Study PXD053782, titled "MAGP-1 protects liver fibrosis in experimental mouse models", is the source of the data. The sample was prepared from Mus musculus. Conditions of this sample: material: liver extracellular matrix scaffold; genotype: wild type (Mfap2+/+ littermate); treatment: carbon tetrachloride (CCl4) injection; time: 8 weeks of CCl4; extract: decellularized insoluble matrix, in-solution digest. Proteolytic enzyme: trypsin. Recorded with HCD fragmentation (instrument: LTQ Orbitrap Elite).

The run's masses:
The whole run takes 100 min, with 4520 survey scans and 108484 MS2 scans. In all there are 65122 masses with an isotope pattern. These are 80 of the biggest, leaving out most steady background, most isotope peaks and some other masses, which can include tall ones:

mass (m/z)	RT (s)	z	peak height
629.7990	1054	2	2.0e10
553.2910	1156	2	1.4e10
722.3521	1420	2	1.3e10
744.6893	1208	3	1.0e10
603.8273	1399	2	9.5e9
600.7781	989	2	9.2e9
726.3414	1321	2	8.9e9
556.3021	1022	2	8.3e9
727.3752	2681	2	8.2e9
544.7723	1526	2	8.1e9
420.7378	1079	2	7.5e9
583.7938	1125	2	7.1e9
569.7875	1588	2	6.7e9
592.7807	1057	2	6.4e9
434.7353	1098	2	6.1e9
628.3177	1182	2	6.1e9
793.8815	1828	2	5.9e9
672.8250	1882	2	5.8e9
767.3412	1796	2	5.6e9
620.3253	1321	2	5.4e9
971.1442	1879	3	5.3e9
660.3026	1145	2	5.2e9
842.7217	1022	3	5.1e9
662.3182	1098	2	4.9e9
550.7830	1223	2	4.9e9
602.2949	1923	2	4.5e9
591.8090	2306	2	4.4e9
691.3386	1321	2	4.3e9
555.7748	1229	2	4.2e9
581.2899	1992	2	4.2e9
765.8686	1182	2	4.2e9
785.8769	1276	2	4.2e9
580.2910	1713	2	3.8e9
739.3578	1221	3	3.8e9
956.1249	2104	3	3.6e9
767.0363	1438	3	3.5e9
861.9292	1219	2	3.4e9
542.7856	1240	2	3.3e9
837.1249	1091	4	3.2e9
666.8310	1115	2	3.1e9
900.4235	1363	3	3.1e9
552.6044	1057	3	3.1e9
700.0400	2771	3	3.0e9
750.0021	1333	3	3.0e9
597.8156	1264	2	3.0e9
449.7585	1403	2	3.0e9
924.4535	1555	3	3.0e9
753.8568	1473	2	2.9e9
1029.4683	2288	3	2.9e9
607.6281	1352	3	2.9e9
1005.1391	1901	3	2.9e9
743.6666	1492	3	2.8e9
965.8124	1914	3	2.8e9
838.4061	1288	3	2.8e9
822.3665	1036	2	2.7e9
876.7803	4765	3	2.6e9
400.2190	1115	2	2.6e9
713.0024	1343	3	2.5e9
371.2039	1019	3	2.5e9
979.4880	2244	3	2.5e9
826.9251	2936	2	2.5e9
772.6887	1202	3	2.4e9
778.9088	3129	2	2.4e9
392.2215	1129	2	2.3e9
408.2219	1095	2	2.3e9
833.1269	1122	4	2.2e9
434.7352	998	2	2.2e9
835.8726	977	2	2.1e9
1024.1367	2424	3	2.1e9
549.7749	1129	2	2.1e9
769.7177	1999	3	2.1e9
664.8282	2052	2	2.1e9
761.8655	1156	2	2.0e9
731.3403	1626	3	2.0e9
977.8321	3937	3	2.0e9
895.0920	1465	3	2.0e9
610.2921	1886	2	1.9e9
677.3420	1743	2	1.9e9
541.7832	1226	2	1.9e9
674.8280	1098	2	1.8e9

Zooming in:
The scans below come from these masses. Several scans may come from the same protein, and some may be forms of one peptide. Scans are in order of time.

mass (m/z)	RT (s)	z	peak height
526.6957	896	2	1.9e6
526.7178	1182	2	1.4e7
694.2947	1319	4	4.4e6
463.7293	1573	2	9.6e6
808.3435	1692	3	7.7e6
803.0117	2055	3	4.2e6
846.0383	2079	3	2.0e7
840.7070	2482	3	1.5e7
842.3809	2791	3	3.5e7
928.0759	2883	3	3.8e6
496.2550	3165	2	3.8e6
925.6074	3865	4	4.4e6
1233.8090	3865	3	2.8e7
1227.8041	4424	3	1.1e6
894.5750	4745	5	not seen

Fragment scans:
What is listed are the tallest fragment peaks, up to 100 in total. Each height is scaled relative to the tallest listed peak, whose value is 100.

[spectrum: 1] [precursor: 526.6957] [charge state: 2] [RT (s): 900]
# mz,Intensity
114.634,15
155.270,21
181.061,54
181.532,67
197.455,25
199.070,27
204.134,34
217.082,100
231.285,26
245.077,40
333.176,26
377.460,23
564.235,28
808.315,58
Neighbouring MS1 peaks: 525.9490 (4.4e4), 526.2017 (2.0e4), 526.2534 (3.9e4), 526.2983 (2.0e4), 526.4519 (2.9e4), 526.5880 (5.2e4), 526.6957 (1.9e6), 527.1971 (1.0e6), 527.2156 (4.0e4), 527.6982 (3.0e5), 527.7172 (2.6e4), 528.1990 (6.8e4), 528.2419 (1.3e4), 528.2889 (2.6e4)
Assigned peaks: y2 +GK 204.13 | y3 +E 333.18 | y7 808.32 | b2 +DE 245.08 | a2 217.08
Call: DEDEC[+57.0215]AEGK
Conf.: 99%
Alternatives: none

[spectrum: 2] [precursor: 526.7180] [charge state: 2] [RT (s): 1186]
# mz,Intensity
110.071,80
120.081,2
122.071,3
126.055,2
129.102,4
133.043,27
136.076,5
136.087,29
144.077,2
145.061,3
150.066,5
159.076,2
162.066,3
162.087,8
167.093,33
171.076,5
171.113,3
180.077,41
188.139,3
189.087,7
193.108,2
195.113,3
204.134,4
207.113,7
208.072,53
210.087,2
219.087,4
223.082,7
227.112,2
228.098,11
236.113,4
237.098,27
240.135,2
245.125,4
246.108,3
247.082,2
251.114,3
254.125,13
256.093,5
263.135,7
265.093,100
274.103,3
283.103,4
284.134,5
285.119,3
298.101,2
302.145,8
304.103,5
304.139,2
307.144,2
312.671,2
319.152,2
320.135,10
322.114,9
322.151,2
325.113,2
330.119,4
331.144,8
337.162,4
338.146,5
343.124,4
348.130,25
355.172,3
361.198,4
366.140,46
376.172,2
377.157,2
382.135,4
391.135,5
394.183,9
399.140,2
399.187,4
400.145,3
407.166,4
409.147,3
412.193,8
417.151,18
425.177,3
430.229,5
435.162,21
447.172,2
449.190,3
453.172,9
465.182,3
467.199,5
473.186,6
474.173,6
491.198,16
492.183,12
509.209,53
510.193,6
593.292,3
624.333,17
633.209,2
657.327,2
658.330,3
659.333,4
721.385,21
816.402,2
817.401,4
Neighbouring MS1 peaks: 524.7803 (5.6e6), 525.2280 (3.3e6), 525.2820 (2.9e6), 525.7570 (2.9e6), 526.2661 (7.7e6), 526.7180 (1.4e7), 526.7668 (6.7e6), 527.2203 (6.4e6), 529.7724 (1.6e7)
Assigned peaks: none made
Call: no confident match

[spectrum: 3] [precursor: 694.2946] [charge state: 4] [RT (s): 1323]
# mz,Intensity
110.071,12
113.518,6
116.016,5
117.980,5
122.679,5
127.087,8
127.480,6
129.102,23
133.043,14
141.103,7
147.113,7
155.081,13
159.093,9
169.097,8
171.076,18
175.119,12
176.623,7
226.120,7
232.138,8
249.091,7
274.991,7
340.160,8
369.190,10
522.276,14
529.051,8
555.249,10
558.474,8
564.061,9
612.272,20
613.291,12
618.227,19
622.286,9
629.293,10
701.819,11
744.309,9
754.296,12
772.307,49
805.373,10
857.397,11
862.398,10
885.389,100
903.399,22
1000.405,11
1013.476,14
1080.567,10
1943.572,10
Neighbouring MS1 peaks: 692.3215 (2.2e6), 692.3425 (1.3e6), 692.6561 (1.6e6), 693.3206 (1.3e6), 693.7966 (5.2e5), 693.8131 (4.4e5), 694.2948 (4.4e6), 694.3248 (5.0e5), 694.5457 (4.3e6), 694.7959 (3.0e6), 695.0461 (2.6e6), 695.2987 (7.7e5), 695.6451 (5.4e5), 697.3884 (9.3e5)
Assigned peaks: y1 +R 175.12 | y2 +G 232.14 | y5 +C[+57.0215]EN[-17.0265] 618.23 | y9 1013.48 | y12²⁺ +C[+57.0215]QT 701.82 | b3 +RPD 369.19 | b5 +GE 555.25 | b6 +G 612.27 | b7 +C[+57.0215] 772.31 | b8 +I 885.39 | b9 +D 1000.41 | y11-NH3²⁺ 613.29 | b7-H2O 754.30 | a7 744.31 | a8 857.40 | internal PG-CO 127.09 | internal PG 155.08 | imm(C(cam)) 133.04
Call: RPDGEGC[+57.0215]IDENEC[+57.0215]QTKPGIC[+57.0215]EN[-17.0265]GR
Conf.: 40%
Alternatives: none

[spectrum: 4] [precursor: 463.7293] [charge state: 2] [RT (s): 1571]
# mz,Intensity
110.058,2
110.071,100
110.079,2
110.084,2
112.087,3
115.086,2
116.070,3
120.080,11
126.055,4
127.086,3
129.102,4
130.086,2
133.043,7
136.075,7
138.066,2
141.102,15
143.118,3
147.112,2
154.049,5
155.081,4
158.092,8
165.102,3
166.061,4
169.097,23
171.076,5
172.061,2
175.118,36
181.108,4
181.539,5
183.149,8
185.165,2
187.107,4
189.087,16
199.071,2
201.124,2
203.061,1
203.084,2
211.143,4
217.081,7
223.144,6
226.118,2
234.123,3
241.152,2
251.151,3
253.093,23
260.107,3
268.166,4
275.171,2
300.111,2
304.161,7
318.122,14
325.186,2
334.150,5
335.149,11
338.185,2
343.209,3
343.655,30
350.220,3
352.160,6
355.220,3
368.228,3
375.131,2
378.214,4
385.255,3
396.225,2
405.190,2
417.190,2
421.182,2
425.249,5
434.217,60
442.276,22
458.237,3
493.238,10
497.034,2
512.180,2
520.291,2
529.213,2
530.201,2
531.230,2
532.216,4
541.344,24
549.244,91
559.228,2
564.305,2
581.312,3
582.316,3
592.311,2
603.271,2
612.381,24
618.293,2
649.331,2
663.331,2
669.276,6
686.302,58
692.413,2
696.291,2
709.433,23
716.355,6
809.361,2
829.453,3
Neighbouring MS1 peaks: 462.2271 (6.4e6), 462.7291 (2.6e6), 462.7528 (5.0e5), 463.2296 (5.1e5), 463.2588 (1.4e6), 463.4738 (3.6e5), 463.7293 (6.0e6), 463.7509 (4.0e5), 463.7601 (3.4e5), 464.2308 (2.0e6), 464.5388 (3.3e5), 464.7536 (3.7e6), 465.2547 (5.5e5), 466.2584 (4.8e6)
Assigned peaks: y1 +R 175.12 | y2 +C[+57.0215] 335.15 | y3 +V 434.22 | y4 +D 549.24 | y5 +H 686.30 | y5²⁺ 343.66 | b2 +[+27.9949]-VI 241.15 | b3 +H 378.21 | b4 +D 493.24 | b5 +V 592.31 | y1-NH3 158.09 | y2-NH3 318.12 | y3-NH3 417.19 | y4-H2O 531.23 | y4-NH3 532.22 | y5-NH3 669.28 | b2-H2O 223.14 | a3 350.22 | internal IH 251.15 | internal HD 253.09 | internal VC[+57.0215] 260.11 | internal HDV 352.16 | internal DVC[+57.0215] 375.13 | imm(H) 110.07 | imm(R-NH3) 112.09 | imm(C(cam)) 133.04
Call: [+27.9949]-VIHDVC[+57.0215]R
Conf.: 90%
Alternatives: none

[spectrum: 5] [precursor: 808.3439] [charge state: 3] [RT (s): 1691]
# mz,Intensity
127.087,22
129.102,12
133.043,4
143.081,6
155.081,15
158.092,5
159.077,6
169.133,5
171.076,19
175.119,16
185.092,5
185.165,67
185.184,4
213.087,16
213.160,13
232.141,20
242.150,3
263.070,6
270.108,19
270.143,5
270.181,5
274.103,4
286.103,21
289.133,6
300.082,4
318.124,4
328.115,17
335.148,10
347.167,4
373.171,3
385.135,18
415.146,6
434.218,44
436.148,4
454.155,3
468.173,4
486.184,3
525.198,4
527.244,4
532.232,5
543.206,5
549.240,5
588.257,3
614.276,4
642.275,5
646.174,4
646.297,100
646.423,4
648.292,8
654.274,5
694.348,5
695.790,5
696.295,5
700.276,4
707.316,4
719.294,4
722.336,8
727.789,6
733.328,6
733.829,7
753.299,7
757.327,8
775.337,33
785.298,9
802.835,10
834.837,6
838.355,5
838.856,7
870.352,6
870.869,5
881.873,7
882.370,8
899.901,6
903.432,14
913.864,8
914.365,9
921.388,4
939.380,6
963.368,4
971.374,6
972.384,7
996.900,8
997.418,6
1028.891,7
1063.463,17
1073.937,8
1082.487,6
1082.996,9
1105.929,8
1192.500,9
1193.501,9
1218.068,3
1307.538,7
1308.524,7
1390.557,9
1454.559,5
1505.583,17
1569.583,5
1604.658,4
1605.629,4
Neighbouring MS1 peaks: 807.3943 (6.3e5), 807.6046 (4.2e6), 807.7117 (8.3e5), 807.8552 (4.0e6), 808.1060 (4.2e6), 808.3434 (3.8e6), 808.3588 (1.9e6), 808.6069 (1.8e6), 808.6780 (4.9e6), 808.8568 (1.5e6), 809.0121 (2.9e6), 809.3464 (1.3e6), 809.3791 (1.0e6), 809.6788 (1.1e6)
Assigned peaks: y1 +R 175.12 | y2 +C[+57.0215] 335.15 | y3 +V 434.22 | y4 +D 549.24 | y5 +P 646.30 | y6 +E 775.34 | y7 +K 903.43 | y8 +C[+57.0215] 1063.46 | y8²⁺ 532.23 | y9 +E 1192.50 | y10 +D 1307.54 | y10²⁺ 654.27 | y11 +M[+15.9949] 1454.56 | y11²⁺ 727.79 | y12 +D 1569.58 | y12²⁺ 785.30 | y13²⁺ +V 834.84 | y14²⁺ +A 870.35 | y15²⁺ +S 913.86 | y16²⁺ +D 971.37 | y17²⁺ +D 1028.89 | y19²⁺ +GP 1105.93 | b2 +IV 213.16 | b3 +G 270.18 | y1-NH3 158.09 | y2-NH3 318.12 | y6-H2O 757.33 | y11-CH4SO²⁺ 695.79 | y12-CH4SO 1505.58 | y12-CH4SO²⁺ 753.30 | y13-CH4SO 1604.66 | y13-CH4SO²⁺ 802.84 | y14-CH4SO²⁺ 838.36 | y15-CH4SO²⁺ 881.87 | y16-CH4SO²⁺ 939.38 | y17-CH4SO²⁺ 996.90 | y19-CH4SO²⁺ 1073.94 | a2 185.17 | internal GP-CO 127.09 | internal GP 155.08 | internal SA 159.08 | internal PD-CO 185.09 | internal PD 213.09 | internal DM[+15.9949] 263.07 | internal GPD 270.11 | internal DSA 274.10 | internal C[+57.0215]K 289.13 | internal PDD 328.12 | internal DSAV 373.17 | internal GPDD 385.14 | internal PDDS 415.15 | internal PDDSA 486.18 | imm(C(cam)) 133.04 | y11-CH4SO²⁺ M+1 696.30 | y14-CH4SO²⁺ M+1 838.86 | y15-CH4SO²⁺ M+1 882.37 | y15²⁺ M+1 914.37 | y9 M+1 1193.50
Call: IVGPDDSAVDM[+15.9949]DEC[+57.0215]KEPDVC[+57.0215]R
Conf.: 99%
Alternatives: none

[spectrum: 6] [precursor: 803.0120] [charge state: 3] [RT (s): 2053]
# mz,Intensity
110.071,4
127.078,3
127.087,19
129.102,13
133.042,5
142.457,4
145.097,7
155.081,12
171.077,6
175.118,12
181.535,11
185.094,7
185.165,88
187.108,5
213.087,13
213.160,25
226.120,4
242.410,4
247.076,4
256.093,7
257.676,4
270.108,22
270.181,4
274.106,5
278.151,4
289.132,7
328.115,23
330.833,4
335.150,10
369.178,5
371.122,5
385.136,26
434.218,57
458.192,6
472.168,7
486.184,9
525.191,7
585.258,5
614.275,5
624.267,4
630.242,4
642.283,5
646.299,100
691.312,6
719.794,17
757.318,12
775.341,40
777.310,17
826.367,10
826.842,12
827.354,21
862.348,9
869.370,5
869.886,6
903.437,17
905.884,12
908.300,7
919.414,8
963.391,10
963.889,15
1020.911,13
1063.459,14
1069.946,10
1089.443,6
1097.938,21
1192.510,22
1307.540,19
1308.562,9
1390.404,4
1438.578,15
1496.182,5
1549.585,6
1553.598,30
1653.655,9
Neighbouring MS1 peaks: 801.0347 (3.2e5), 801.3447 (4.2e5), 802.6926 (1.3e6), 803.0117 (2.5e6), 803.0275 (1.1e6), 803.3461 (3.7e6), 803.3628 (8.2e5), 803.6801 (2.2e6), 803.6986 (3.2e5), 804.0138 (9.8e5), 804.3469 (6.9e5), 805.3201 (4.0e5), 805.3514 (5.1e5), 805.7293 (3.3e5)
Against scan 5, the neutral mass is about 16.00 Da lighter. The peaks in common include scan 5's y2, y3, y5, y6, y7, y8, y9 and y10. Moved by the same mass, divided by the ion's charge: scan 5's y11 to 1438.58, y11²⁺ to 719.79, y12 to 1553.60, y12²⁺ to 777.31, y13²⁺ to 826.84.
Assigned peaks: y1 +R 175.12 | y2 +C[+57.0215] 335.15 | y3 +V 434.22 | y5 +PD 646.30 | y6 +E 775.34 | y7 +K 903.44 | y8 +C[+57.0215] 1063.46 | y9 +E 1192.51 | y10 +D 1307.54 | y11 +M 1438.58 | y11²⁺ 719.79 | y12 +D 1553.60 | y12²⁺ 777.31 | y13²⁺ +V 826.84 | y14²⁺ +A 862.35 | y15²⁺ +S 905.88 | y16²⁺ +D 963.39 | y17²⁺ +D 1020.91 | y19²⁺ +GP 1097.94 | b2 +IV 213.16 | b3 +G 270.18 | a2 185.17 | internal GP-CO 127.09 | internal GP 155.08 | internal PD-CO 185.09 | internal PD 213.09 | internal DM 247.08 | internal DSA-H2O 256.09 | internal GPD 270.11 | internal DSA 274.11 | internal C[+57.0215]K 289.13 | internal PDD 328.12 | internal VGPD 369.18 | internal GPDD 385.14 | internal PDDSA 486.18 | imm(C(cam)) 133.04 | y16²⁺ M+1 963.89
Call: IVGPDDSAVDMDEC[+57.0215]KEPDVC[+57.0215]R
Conf.: 99%
Alternatives: none

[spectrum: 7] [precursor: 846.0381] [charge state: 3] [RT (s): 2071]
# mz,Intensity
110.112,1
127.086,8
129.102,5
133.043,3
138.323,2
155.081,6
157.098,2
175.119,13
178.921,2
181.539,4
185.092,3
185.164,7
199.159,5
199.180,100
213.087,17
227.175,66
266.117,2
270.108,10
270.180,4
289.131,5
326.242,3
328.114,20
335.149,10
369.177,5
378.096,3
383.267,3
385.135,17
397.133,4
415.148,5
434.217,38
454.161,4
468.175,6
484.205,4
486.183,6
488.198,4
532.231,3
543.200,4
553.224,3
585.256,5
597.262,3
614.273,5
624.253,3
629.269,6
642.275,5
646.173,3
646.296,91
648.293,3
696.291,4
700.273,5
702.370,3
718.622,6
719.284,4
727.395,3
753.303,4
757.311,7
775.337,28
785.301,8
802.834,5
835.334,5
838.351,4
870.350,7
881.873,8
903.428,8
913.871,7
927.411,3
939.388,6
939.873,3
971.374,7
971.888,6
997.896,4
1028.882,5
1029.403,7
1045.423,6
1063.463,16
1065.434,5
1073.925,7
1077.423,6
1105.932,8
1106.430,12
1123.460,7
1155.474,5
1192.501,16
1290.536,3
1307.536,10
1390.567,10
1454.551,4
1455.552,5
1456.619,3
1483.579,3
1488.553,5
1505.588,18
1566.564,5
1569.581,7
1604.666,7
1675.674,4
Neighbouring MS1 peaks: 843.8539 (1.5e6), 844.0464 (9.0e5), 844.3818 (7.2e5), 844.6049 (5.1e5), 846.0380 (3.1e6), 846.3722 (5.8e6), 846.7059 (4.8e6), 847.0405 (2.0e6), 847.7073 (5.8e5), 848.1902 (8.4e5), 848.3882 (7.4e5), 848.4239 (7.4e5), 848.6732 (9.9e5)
Against scan 5, this peptide measures about 113.08 Da heavier. Recurring here: scan 5's y11, y12, y12²⁺, y14²⁺, y15²⁺, y16²⁺, y17²⁺ and y19²⁺. Moved by the same mass: scan 5's b2 to 326.24 (b3 here), b3 to 383.27 (b4 here).
Assigned peaks: y1 +R 175.12 | y2 +C[+57.0215] 335.15 | y3 +V 434.22 | y5 +PD 646.30 | y6 +E 775.34 | y7 +K 903.43 | y8 +C[+57.0215] 1063.46 | y8²⁺ 532.23 | y9 +E 1192.50 | y10 +D 1307.54 | y11 +M[+15.9949] 1454.55 | y12 +D 1569.58 | y12²⁺ 785.30 | y14²⁺ +AV 870.35 | y15²⁺ +S 913.87 | y16²⁺ +D 971.37 | y17²⁺ +D 1028.88 | y18²⁺ +P 1077.42 | y19²⁺ +G 1105.93 | y20²⁺ +V 1155.47 | b2 +II 227.18 | b3 +V 326.24 | b4 +G 383.27 | y4-H2O²⁺ 266.12 | y5-NH3 629.27 | y11-CH4SO 1390.57 | y11-NH3²⁺ 719.28 | y12-CH4SO 1505.59 | y12-CH4SO²⁺ 753.30 | y13-CH4SO 1604.67 | y14-CH4SO²⁺ 838.35 | y15-CH4SO²⁺ 881.87 | y16-CH4SO²⁺ 939.39 | y18-CH4SO²⁺ 1045.42 | y20-CH4SO²⁺ 1123.46 | a2 199.18 | internal GP-CO 127.09 | internal VG-CO 129.10 | internal GP 155.08 | internal VG 157.10 | internal PD-CO 185.09 | internal PD 213.09 | internal GPD 270.11 | internal IVG 270.18 | internal C[+57.0215]K 289.13 | internal PDD 328.11 | internal VGPD 369.18 | internal DM[+15.9949]D 378.10 | internal GPDD 385.14 | internal PDDS 415.15 | internal PDDSA 486.18 | imm(C(cam)) 133.04 | y19²⁺ M+1 1106.43 | y11 M+1 1455.55
Call: IIVGPDDSAVDM[+15.9949]DEC[+57.0215]KEPDVC[+57.0215]R
Conf.: 99%
Alternatives: none

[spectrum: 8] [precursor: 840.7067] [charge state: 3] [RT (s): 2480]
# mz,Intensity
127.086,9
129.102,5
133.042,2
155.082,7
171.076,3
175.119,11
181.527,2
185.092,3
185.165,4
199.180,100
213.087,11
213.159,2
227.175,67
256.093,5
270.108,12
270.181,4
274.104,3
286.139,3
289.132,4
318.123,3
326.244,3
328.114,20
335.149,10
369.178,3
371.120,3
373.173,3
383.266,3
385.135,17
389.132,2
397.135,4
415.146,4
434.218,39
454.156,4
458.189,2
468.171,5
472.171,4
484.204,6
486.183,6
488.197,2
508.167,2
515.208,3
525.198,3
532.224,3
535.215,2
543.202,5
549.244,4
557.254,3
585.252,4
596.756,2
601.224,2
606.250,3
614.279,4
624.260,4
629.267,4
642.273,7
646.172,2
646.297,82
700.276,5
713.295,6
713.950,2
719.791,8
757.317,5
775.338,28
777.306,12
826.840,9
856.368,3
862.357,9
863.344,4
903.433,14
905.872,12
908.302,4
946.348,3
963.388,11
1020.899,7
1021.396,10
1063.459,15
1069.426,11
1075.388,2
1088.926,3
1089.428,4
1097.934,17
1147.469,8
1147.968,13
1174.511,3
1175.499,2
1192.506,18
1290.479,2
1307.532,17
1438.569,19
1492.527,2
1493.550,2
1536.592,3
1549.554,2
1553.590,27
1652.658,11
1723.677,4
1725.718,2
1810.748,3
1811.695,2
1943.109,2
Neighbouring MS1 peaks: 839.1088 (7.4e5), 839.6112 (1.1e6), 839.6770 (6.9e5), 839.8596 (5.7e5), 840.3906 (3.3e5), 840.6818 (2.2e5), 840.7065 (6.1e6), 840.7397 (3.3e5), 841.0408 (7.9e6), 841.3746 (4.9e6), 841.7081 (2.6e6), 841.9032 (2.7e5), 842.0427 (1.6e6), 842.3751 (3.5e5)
Compared with scan 7, this peptide measures about 15.99 Da lighter. The peaks in common include that scan's y2, y3, y5, y6, y7, y8, y9 and y10. Moved by the same mass, divided by the ion's charge: scan 7's y11 to 1438.57, y12 to 1553.59, y12²⁺ to 777.31, y14²⁺ to 862.36, y15²⁺ to 905.87.
Assigned peaks: y1 +R 175.12 | y2 +C[+57.0215] 335.15 | y3 +V 434.22 | y4 +D 549.24 | y5 +P 646.30 | y6 +E 775.34 | y7 +K 903.43 | y8 +C[+57.0215] 1063.46 | y9 +E 1192.51 | y9²⁺ 596.76 | y10 +D 1307.53 | y11 +M 1438.57 | y11²⁺ 719.79 | y12 +D 1553.59 | y12²⁺ 777.31 | y13 +V 1652.66 | y13²⁺ 826.84 | y14²⁺ +A 862.36 | y15 +S 1810.75 | y15²⁺ 905.87 | y16²⁺ +D 963.39 | y17²⁺ +D 1020.90 | y18²⁺ +P 1069.43 | y19²⁺ +G 1097.93 | y20²⁺ +V 1147.47 | b2 +II 227.18 | b3 +V 326.24 | b4 +G 383.27 | y2-NH3 318.12 | y4-NH3 532.22 | y5-NH3 629.27 | y19-H2O²⁺ 1088.93 | y19-NH3²⁺ 1089.43 | a2 199.18 | internal GP-CO 127.09 | internal GP 155.08 | internal PD-CO 185.09 | internal IV-CO 185.17 | internal PD 213.09 | internal IV 213.16 | internal DSA-H2O 256.09 | internal GPD 270.11 | internal IVG 270.18 | internal DSA 274.10 | internal AVD 286.14 | internal C[+57.0215]K 289.13 | internal PDD 328.11 | internal VGPD 369.18 | internal DSAV 373.17 | internal GPDD 385.14 | internal DDSA 389.13 | internal PDDS 415.15 | internal PDDSA 486.18 | internal PDDSAV 585.25 | imm(C(cam)) 133.04 | y17²⁺ M+1 1021.40 | y20²⁺ M+1 1147.97
Call: IIVGPDDSAVDMDEC[+57.0215]KEPDVC[+57.0215]R
Conf.: 99%
Alternatives: none

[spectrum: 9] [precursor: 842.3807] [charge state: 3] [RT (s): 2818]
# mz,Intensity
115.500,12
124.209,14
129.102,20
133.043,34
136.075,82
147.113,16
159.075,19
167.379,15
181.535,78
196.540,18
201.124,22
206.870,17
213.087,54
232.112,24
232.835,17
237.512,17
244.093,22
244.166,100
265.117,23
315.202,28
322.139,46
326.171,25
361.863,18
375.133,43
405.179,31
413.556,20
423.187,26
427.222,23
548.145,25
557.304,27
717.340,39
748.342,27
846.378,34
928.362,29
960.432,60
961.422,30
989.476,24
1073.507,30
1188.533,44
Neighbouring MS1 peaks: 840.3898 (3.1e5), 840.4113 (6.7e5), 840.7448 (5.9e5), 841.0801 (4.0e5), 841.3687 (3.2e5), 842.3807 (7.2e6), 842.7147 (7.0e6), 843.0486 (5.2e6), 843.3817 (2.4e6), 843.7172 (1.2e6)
Assigned peaks: y1 +K 147.11 | y2 +P 244.17 | y3 +A 315.20 | y5 +NQ 557.30 | y6 +C[+57.0215] 717.34 | y7 +E 846.38 | y8 +N 960.43 | y9 +L 1073.51 | y10 +D 1188.53 | b2 +TG 159.08 | b3 +Y 322.14 | b4 +T 423.19 | b7 +PDI 748.34 | y1-H2O 129.10 | b4-H2O 405.18 | internal PD 213.09 | internal NE 244.09 | internal YT 265.12 | internal PDI 326.17 | internal C[+57.0215]VD 375.13 | internal TPDI 427.22 | imm(C(cam)) 133.04 | imm(Y) 136.08
Call: TGYTPDITGTAC[+57.0215]VDLNEC[+57.0215]NQAPK
Conf.: 99%
Alternatives: none

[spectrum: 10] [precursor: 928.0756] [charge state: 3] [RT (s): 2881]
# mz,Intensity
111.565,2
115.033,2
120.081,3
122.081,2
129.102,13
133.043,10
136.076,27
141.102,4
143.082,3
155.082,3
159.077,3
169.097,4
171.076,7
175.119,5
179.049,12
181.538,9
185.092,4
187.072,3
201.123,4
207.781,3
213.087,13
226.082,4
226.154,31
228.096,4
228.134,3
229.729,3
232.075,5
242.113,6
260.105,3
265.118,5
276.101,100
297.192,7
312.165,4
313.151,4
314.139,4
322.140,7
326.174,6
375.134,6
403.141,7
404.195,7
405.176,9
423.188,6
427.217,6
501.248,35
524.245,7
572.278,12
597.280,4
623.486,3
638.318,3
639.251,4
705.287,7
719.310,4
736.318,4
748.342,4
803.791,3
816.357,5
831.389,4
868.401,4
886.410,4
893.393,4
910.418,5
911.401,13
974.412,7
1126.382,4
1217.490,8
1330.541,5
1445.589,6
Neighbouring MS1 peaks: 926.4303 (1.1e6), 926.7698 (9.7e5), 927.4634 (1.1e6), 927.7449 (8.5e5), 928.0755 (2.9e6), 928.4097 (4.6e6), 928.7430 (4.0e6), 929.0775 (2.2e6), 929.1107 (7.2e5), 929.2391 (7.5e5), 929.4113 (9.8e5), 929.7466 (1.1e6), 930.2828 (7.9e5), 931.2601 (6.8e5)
Relative to scan 9, the neutral mass is about 257.08 Da heavier. The peaks in common include scan 9's b2, b3, b4 and b7. Shifted by that mass: that scan's y1 to 404.20 (y3 here), y2 to 501.25 (y4 here), y3 to 572.28 (y5 here), y6 to 974.41 (y8 here), y8 to 1217.49 (y10 here).
Assigned peaks: y1 +C[+57.0215] 179.05 | y2 +P 276.10 | y3 +K 404.20 | y4 +P 501.25 | y5 +A 572.28 | y8 +C[+57.0215]NQ 974.41 | y10 +NE 1217.49 | y12 +DL 1445.59 | b2 +TG 159.08 | b3 +Y 322.14 | b4 +T 423.19 | b7 +PDI 748.34 | b4-H2O 405.18 | b8-H2O 831.39 | internal AP-CO 141.10 | internal AP 169.10 | internal PD-CO 185.09 | internal PD 213.09 | internal PK 226.15 | internal LN 228.13 | internal AC[+57.0215] 232.08 | internal C[+57.0215]V 260.11 | internal YT 265.12 | internal APK 297.19 | internal C[+57.0215]VD 375.13 | internal C[+57.0215]NQ 403.14 | internal TPDI 427.22 | imm(C(cam)) 133.04 | imm(Y) 136.08
Call: TGYTPDITGTAC[+57.0215]VDLNEC[+57.0215]NQAPKPC[+57.0215]
Conf.: 99%
Alternatives: none

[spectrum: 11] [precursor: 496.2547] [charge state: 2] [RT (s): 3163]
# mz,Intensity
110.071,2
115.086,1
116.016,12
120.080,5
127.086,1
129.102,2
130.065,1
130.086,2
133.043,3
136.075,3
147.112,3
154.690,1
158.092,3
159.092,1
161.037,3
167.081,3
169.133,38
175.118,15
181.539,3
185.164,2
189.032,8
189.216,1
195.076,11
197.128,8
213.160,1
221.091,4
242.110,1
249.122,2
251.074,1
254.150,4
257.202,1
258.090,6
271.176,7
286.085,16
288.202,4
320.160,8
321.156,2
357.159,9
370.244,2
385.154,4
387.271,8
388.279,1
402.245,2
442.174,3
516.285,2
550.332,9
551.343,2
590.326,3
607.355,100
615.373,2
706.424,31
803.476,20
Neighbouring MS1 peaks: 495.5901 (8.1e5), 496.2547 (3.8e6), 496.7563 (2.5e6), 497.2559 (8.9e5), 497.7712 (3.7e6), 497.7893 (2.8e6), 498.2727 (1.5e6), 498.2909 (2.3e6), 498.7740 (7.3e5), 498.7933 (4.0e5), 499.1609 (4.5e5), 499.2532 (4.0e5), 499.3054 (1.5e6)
Assigned peaks: y1 +R 175.12 | y2 +L 288.20 | y3 +V 387.27 | y4 +Y 550.33 | y5 +G 607.36 | y6 +V 706.42 | y7 +P 803.48 | y7²⁺ 402.25 | b1 +[+27.9949]-C[+57.0215] 189.03 | b2 +P 286.09 | b3 +V 385.15 | b4 +G 442.17 | y1-NH3 158.09 | y2-NH3 271.18 | y3-NH3 370.24 | y5-NH3 590.33 | a1 161.04 | a2 258.09 | a3 357.16 | internal PV-CO 169.13 | internal VL-CO 185.16 | internal PV 197.13 | internal VL 213.16 | internal GY 221.09 | internal PVG 254.15 | internal VGY 320.16 | imm(C(cam)) 133.04 | imm(Y) 136.08
Call: [+27.9949]-C[+57.0215]PVGYVLR
Conf.: 90%
Alternatives: none

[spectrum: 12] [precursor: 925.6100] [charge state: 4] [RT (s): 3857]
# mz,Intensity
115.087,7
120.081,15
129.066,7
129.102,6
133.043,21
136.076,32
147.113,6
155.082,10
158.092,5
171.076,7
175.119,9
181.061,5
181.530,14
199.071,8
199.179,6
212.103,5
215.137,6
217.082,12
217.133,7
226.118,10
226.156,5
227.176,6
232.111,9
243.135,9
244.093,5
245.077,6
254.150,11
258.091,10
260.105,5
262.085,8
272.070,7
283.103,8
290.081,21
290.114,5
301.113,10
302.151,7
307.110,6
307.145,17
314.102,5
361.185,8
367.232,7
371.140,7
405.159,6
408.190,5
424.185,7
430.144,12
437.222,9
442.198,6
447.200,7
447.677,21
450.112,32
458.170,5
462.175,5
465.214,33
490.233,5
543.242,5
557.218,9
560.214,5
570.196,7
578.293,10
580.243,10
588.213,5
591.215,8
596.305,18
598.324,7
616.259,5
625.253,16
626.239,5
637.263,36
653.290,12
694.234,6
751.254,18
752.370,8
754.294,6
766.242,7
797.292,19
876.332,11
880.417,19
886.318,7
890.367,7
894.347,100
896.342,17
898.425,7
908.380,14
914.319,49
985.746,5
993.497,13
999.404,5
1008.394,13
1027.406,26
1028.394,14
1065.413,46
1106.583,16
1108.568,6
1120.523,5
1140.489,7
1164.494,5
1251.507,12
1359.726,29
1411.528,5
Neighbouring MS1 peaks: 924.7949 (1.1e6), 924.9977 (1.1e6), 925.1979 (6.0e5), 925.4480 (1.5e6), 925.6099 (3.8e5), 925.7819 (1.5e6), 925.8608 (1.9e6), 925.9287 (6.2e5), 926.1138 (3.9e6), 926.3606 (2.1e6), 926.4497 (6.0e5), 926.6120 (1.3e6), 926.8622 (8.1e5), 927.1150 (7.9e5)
Assigned peaks: y1 +K 147.11 | y2 +C[+57.0215] 307.15 | y3 +T 408.19 | y4 +G 465.21 | y5 +N[+0.9840] 580.24 | y6 +G 637.26 | y7 +C[+57.0215] 797.29 | y8 +P 894.35 | y8²⁺ 447.68 | y9 +N 1008.39 | y10 +G 1065.41 | y11 +V 1164.49 | y12 +S 1251.51 | y13 +C[+57.0215] 1411.53 | b2 +C[+57.0215]E 290.08 | b3 +C[+57.0215] 450.11 | b5 +PF 694.23 | b6 +G 751.25 | b7 +Y 914.32 | b8 +I 1027.41 | b9 +L 1140.49 | y1-H2O 129.10 | y2-NH3 290.11 | y4-H2O 447.20 | y8-H2O 876.33 | b2-H2O 272.07 | a1 133.04 | a2 262.09 | a7 886.32 | a8 999.40 | internal DT-H2O 199.07 | internal NP 212.10 | internal LE-CO 215.14 | internal DT 217.08 | internal IL 227.18 | internal C[+57.0215]V-CO 232.11 | internal LE 243.14 | internal NE 244.09 | internal DE 245.08 | internal C[+57.0215]P 258.09 | internal C[+57.0215]V 260.11 | internal EGN-H2O 283.10 | internal EGN 301.11 | internal PFG 302.15 | internal C[+57.0215]PF 405.16 | internal PC[+57.0215]GN[+0.9840] 430.14 | internal PC[+57.0215]GN[+0.9840]GT 588.21 | imm(F) 120.08 | imm(Y) 136.08
Call: C[+57.0215]EC[+57.0215]PFGYILEGNEC[+57.0215]VDTDEC[+57.0215]SVGNPC[+57.0215]GN[+0.9840]GTC[+57.0215]K
Conf.: 99%
Alternatives: none

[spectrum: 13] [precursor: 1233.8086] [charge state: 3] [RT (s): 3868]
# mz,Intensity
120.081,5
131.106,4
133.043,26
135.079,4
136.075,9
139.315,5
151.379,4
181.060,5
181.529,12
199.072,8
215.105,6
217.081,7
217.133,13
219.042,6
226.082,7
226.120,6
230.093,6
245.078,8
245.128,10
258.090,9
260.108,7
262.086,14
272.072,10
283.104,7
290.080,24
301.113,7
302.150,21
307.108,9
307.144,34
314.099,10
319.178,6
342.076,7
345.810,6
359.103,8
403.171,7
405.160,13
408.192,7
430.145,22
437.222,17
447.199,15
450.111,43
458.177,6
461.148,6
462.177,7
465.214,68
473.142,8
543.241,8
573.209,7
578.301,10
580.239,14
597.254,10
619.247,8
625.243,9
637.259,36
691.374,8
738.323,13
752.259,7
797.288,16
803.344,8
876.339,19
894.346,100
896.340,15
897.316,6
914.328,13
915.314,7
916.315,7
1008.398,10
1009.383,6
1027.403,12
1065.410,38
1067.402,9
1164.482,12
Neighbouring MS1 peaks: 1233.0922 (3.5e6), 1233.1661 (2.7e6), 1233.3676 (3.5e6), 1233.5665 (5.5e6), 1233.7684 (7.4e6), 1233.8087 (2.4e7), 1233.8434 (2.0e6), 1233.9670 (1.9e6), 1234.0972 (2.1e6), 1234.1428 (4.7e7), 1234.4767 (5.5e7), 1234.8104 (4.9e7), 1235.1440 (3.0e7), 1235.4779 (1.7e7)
The same neutral mass as scan 12, in a different charge state and at about the same time. The peaks in common include that scan's y4, y5, y6, y7, y8, y9, y10 and y11.
Assigned peaks: y2 +C[+57.0215]K 307.14 | y3 +T 408.19 | y4 +G 465.21 | y5 +N[+0.9840] 580.24 | y6 +G 637.26 | y7 +C[+57.0215] 797.29 | y8 +P 894.35 | y9 +N 1008.40 | y10 +G 1065.41 | y11 +V 1164.48 | b2 +C[+57.0215]E 290.08 | b3 +C[+57.0215] 450.11 | b7 914.33 | b8 +I 1027.40 | y4-H2O 447.20 | y6-H2O 619.25 | y8-H2O 876.34 | b2-H2O 272.07 | b8-H2O 1009.38 | a1 133.04 | a2 262.09 | internal DT-H2O 199.07 | internal VD 215.11 | internal DT 217.08 | internal PF-CO 217.13 | internal DE 245.08 | internal PF 245.13 | internal C[+57.0215]P 258.09 | internal C[+57.0215]V 260.11 | internal EGN-H2O 283.10 | internal EGN 301.11 | internal PFG 302.15 | internal C[+57.0215]PF 405.16 | internal GNEC[+57.0215] 461.15 | internal PFGYI 578.30 | imm(F) 120.08 | imm(Y) 136.08
Call: C[+57.0215]EC[+57.0215]PFGYILEGNEC[+57.0215]VDTDEC[+57.0215]SVGNPC[+57.0215]GN[+0.9840]GTC[+57.0215]K
Conf.: 90%
Alternatives: none

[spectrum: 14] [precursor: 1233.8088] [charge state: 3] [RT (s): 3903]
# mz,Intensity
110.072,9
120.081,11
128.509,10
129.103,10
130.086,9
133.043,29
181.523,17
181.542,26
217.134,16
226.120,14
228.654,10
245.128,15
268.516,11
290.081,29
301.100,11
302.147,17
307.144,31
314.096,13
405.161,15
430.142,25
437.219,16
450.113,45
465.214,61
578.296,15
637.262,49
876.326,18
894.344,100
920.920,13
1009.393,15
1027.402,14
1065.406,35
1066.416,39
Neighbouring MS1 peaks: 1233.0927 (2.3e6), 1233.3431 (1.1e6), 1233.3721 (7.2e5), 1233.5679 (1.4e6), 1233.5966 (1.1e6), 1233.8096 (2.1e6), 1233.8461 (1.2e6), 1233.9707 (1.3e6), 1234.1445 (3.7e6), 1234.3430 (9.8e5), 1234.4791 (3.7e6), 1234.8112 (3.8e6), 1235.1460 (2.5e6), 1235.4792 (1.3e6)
Same precursor as scan 13. The peaks in common include that scan's b2, b3, b8, y2, y4, y6, y8 and y10.
Assigned peaks: y2 +C[+57.0215]K 307.14 | y4 +GT 465.21 | y6 +GN[+0.9840] 637.26 | y8 +PC[+57.0215] 894.34 | y10 +GN 1065.41 | b2 +C[+57.0215]E 290.08 | b3 +C[+57.0215] 450.11 | b8 1027.40 | y1-H2O 129.10 | y1-NH3 130.09 | b8-H2O 1009.39 | a1 133.04 | internal PF-CO 217.13 | internal PF 245.13 | internal C[+57.0215]PF 405.16 | internal PC[+57.0215]GN[+0.9840] 430.14 | internal PFGYI 578.30 | imm(F) 120.08 | y10 M+1 1066.42
Call: C[+57.0215]EC[+57.0215]PFGYILEGNEC[+57.0215]VDTDEC[+57.0215]SVGNPC[+57.0215]GN[+0.9840]GTC[+57.0215]K
Conf.: 90%
Alternatives: none

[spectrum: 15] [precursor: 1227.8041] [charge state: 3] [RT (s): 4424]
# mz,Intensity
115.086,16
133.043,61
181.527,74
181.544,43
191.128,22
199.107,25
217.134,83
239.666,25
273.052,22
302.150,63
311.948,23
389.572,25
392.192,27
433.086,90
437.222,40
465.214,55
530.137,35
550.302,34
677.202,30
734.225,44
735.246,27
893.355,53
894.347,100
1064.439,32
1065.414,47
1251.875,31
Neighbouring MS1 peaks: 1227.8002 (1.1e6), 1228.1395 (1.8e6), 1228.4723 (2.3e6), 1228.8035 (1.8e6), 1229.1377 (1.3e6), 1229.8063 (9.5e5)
Assigned peaks: y4 465.21 | y8 893.36 | y10 +GN 1064.44 | y19²⁺ 1065.41 | b2 +C[+39.9949]E 273.05 | b3 +C[+57.0215] 433.09 | b4 +P 530.14 | b5 +F 677.20 | b6 +G 734.23 | internal PFG 302.15 | imm(C(cam)) 133.04
Call: C[+39.9949]EC[+57.0215]PFGYILEGNEC[+57.0215]VDTDEC[+57.0215]SVGNPC[+57.0215]GNGTC[+57.0215]K
Conf.: 40%
Alternatives: none

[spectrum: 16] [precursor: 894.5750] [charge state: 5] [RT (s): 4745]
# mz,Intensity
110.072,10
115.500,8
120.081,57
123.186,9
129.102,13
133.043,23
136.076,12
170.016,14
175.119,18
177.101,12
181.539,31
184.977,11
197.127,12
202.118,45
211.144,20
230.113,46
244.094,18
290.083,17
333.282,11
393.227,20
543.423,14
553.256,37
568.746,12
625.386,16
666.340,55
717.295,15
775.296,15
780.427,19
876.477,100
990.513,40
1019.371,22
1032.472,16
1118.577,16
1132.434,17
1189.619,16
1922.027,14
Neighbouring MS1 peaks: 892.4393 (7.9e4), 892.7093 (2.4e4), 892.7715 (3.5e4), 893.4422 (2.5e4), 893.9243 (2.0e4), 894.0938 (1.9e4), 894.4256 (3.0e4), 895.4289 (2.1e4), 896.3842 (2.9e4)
Assigned peaks: y1 +R 175.12 | y3 +AF 393.23 | y4 +C[+57.0215] 553.26 | y5 +L 666.34 | y7 +PL 876.48 | y8 +N 990.51 | y9 +Q 1118.58 | y10 +A 1189.62 | internal PL 211.14 | internal NE 244.09 | internal EC[+57.0215] 290.08 | imm(F) 120.08 | imm(C(cam)) 133.04
Call: NVIGGFEC[+57.0215]TC[+57.0215]EEGFEPGPMM[+15.9949]TC[+57.0215]EDINEC[+57.0215]AQNPLLC[+57.0215]AFR
Conf.: 30%
Alternatives: NVIGGFEC[+57.0215]TC[+57.0215]EEGFEPGPM[+15.9949]MTC[+57.0215]EDINEC[+57.0215]AQNPLLC[+57.0215]AFR (prob. 30%)
These differ only in where the modification sits.

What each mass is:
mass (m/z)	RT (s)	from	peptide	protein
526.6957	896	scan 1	DEDEC[+57.0215]AEGK	Fbn1
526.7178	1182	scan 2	no label	-
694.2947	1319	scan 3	RPDGEGC[+57.0215]IDENEC[+57.0215]QTKPGIC[+57.0215]EN[-17.0265]GR (only a guess)	Fbn1, if the peptide is right
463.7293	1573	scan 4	[+27.9949]-VIHDVC[+57.0215]R	Fbn1
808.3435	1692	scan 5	IVGPDDSAVDM[+15.9949]DEC[+57.0215]KEPDVC[+57.0215]R	Fbn1
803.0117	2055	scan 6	IVGPDDSAVDMDEC[+57.0215]KEPDVC[+57.0215]R	Fbn1
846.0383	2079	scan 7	IIVGPDDSAVDM[+15.9949]DEC[+57.0215]KEPDVC[+57.0215]R	Fbn1
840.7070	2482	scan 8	IIVGPDDSAVDMDEC[+57.0215]KEPDVC[+57.0215]R	Fbn1
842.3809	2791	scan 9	TGYTPDITGTAC[+57.0215]VDLNEC[+57.0215]NQAPK	Fbn1
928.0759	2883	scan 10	TGYTPDITGTAC[+57.0215]VDLNEC[+57.0215]NQAPKPC[+57.0215]	Fbn1
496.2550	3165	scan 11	[+27.9949]-C[+57.0215]PVGYVLR	Fbn1
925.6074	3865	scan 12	C[+57.0215]EC[+57.0215]PFGYILEGNEC[+57.0215]VDTDEC[+57.0215]SVGNPC[+57.0215]GN[+0.9840]GTC[+57.0215]K	Fbn1
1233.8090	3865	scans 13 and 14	C[+57.0215]EC[+57.0215]PFGYILEGNEC[+57.0215]VDTDEC[+57.0215]SVGNPC[+57.0215]GN[+0.9840]GTC[+57.0215]K	Fbn1
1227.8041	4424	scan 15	C[+39.9949]EC[+57.0215]PFGYILEGNEC[+57.0215]VDTDEC[+57.0215]SVGNPC[+57.0215]GNGTC[+57.0215]K (only a guess)	Fbn1, if the peptide is right
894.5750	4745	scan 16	NVIGGFEC[+57.0215]TC[+57.0215]EEGFEPGPMM[+15.9949]TC[+57.0215]EDINEC[+57.0215]AQNPLLC[+57.0215]AFR (only a guess)	Fbn1, if the peptide is right

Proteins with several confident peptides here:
- Scans 1, 4, 5, 6, 7, 8, 9, 10, 11, 12, 13 and 14: 8 peptides of Fibrillin-1 (Fbn1, Q61554). These scans cover residues 2119-2140, 2153-2184, 2234-2241, 2249-2257, 2410-2416 and 2433-2457 of its 2873 residues. Scans 3, 15 and 16 may belong here too.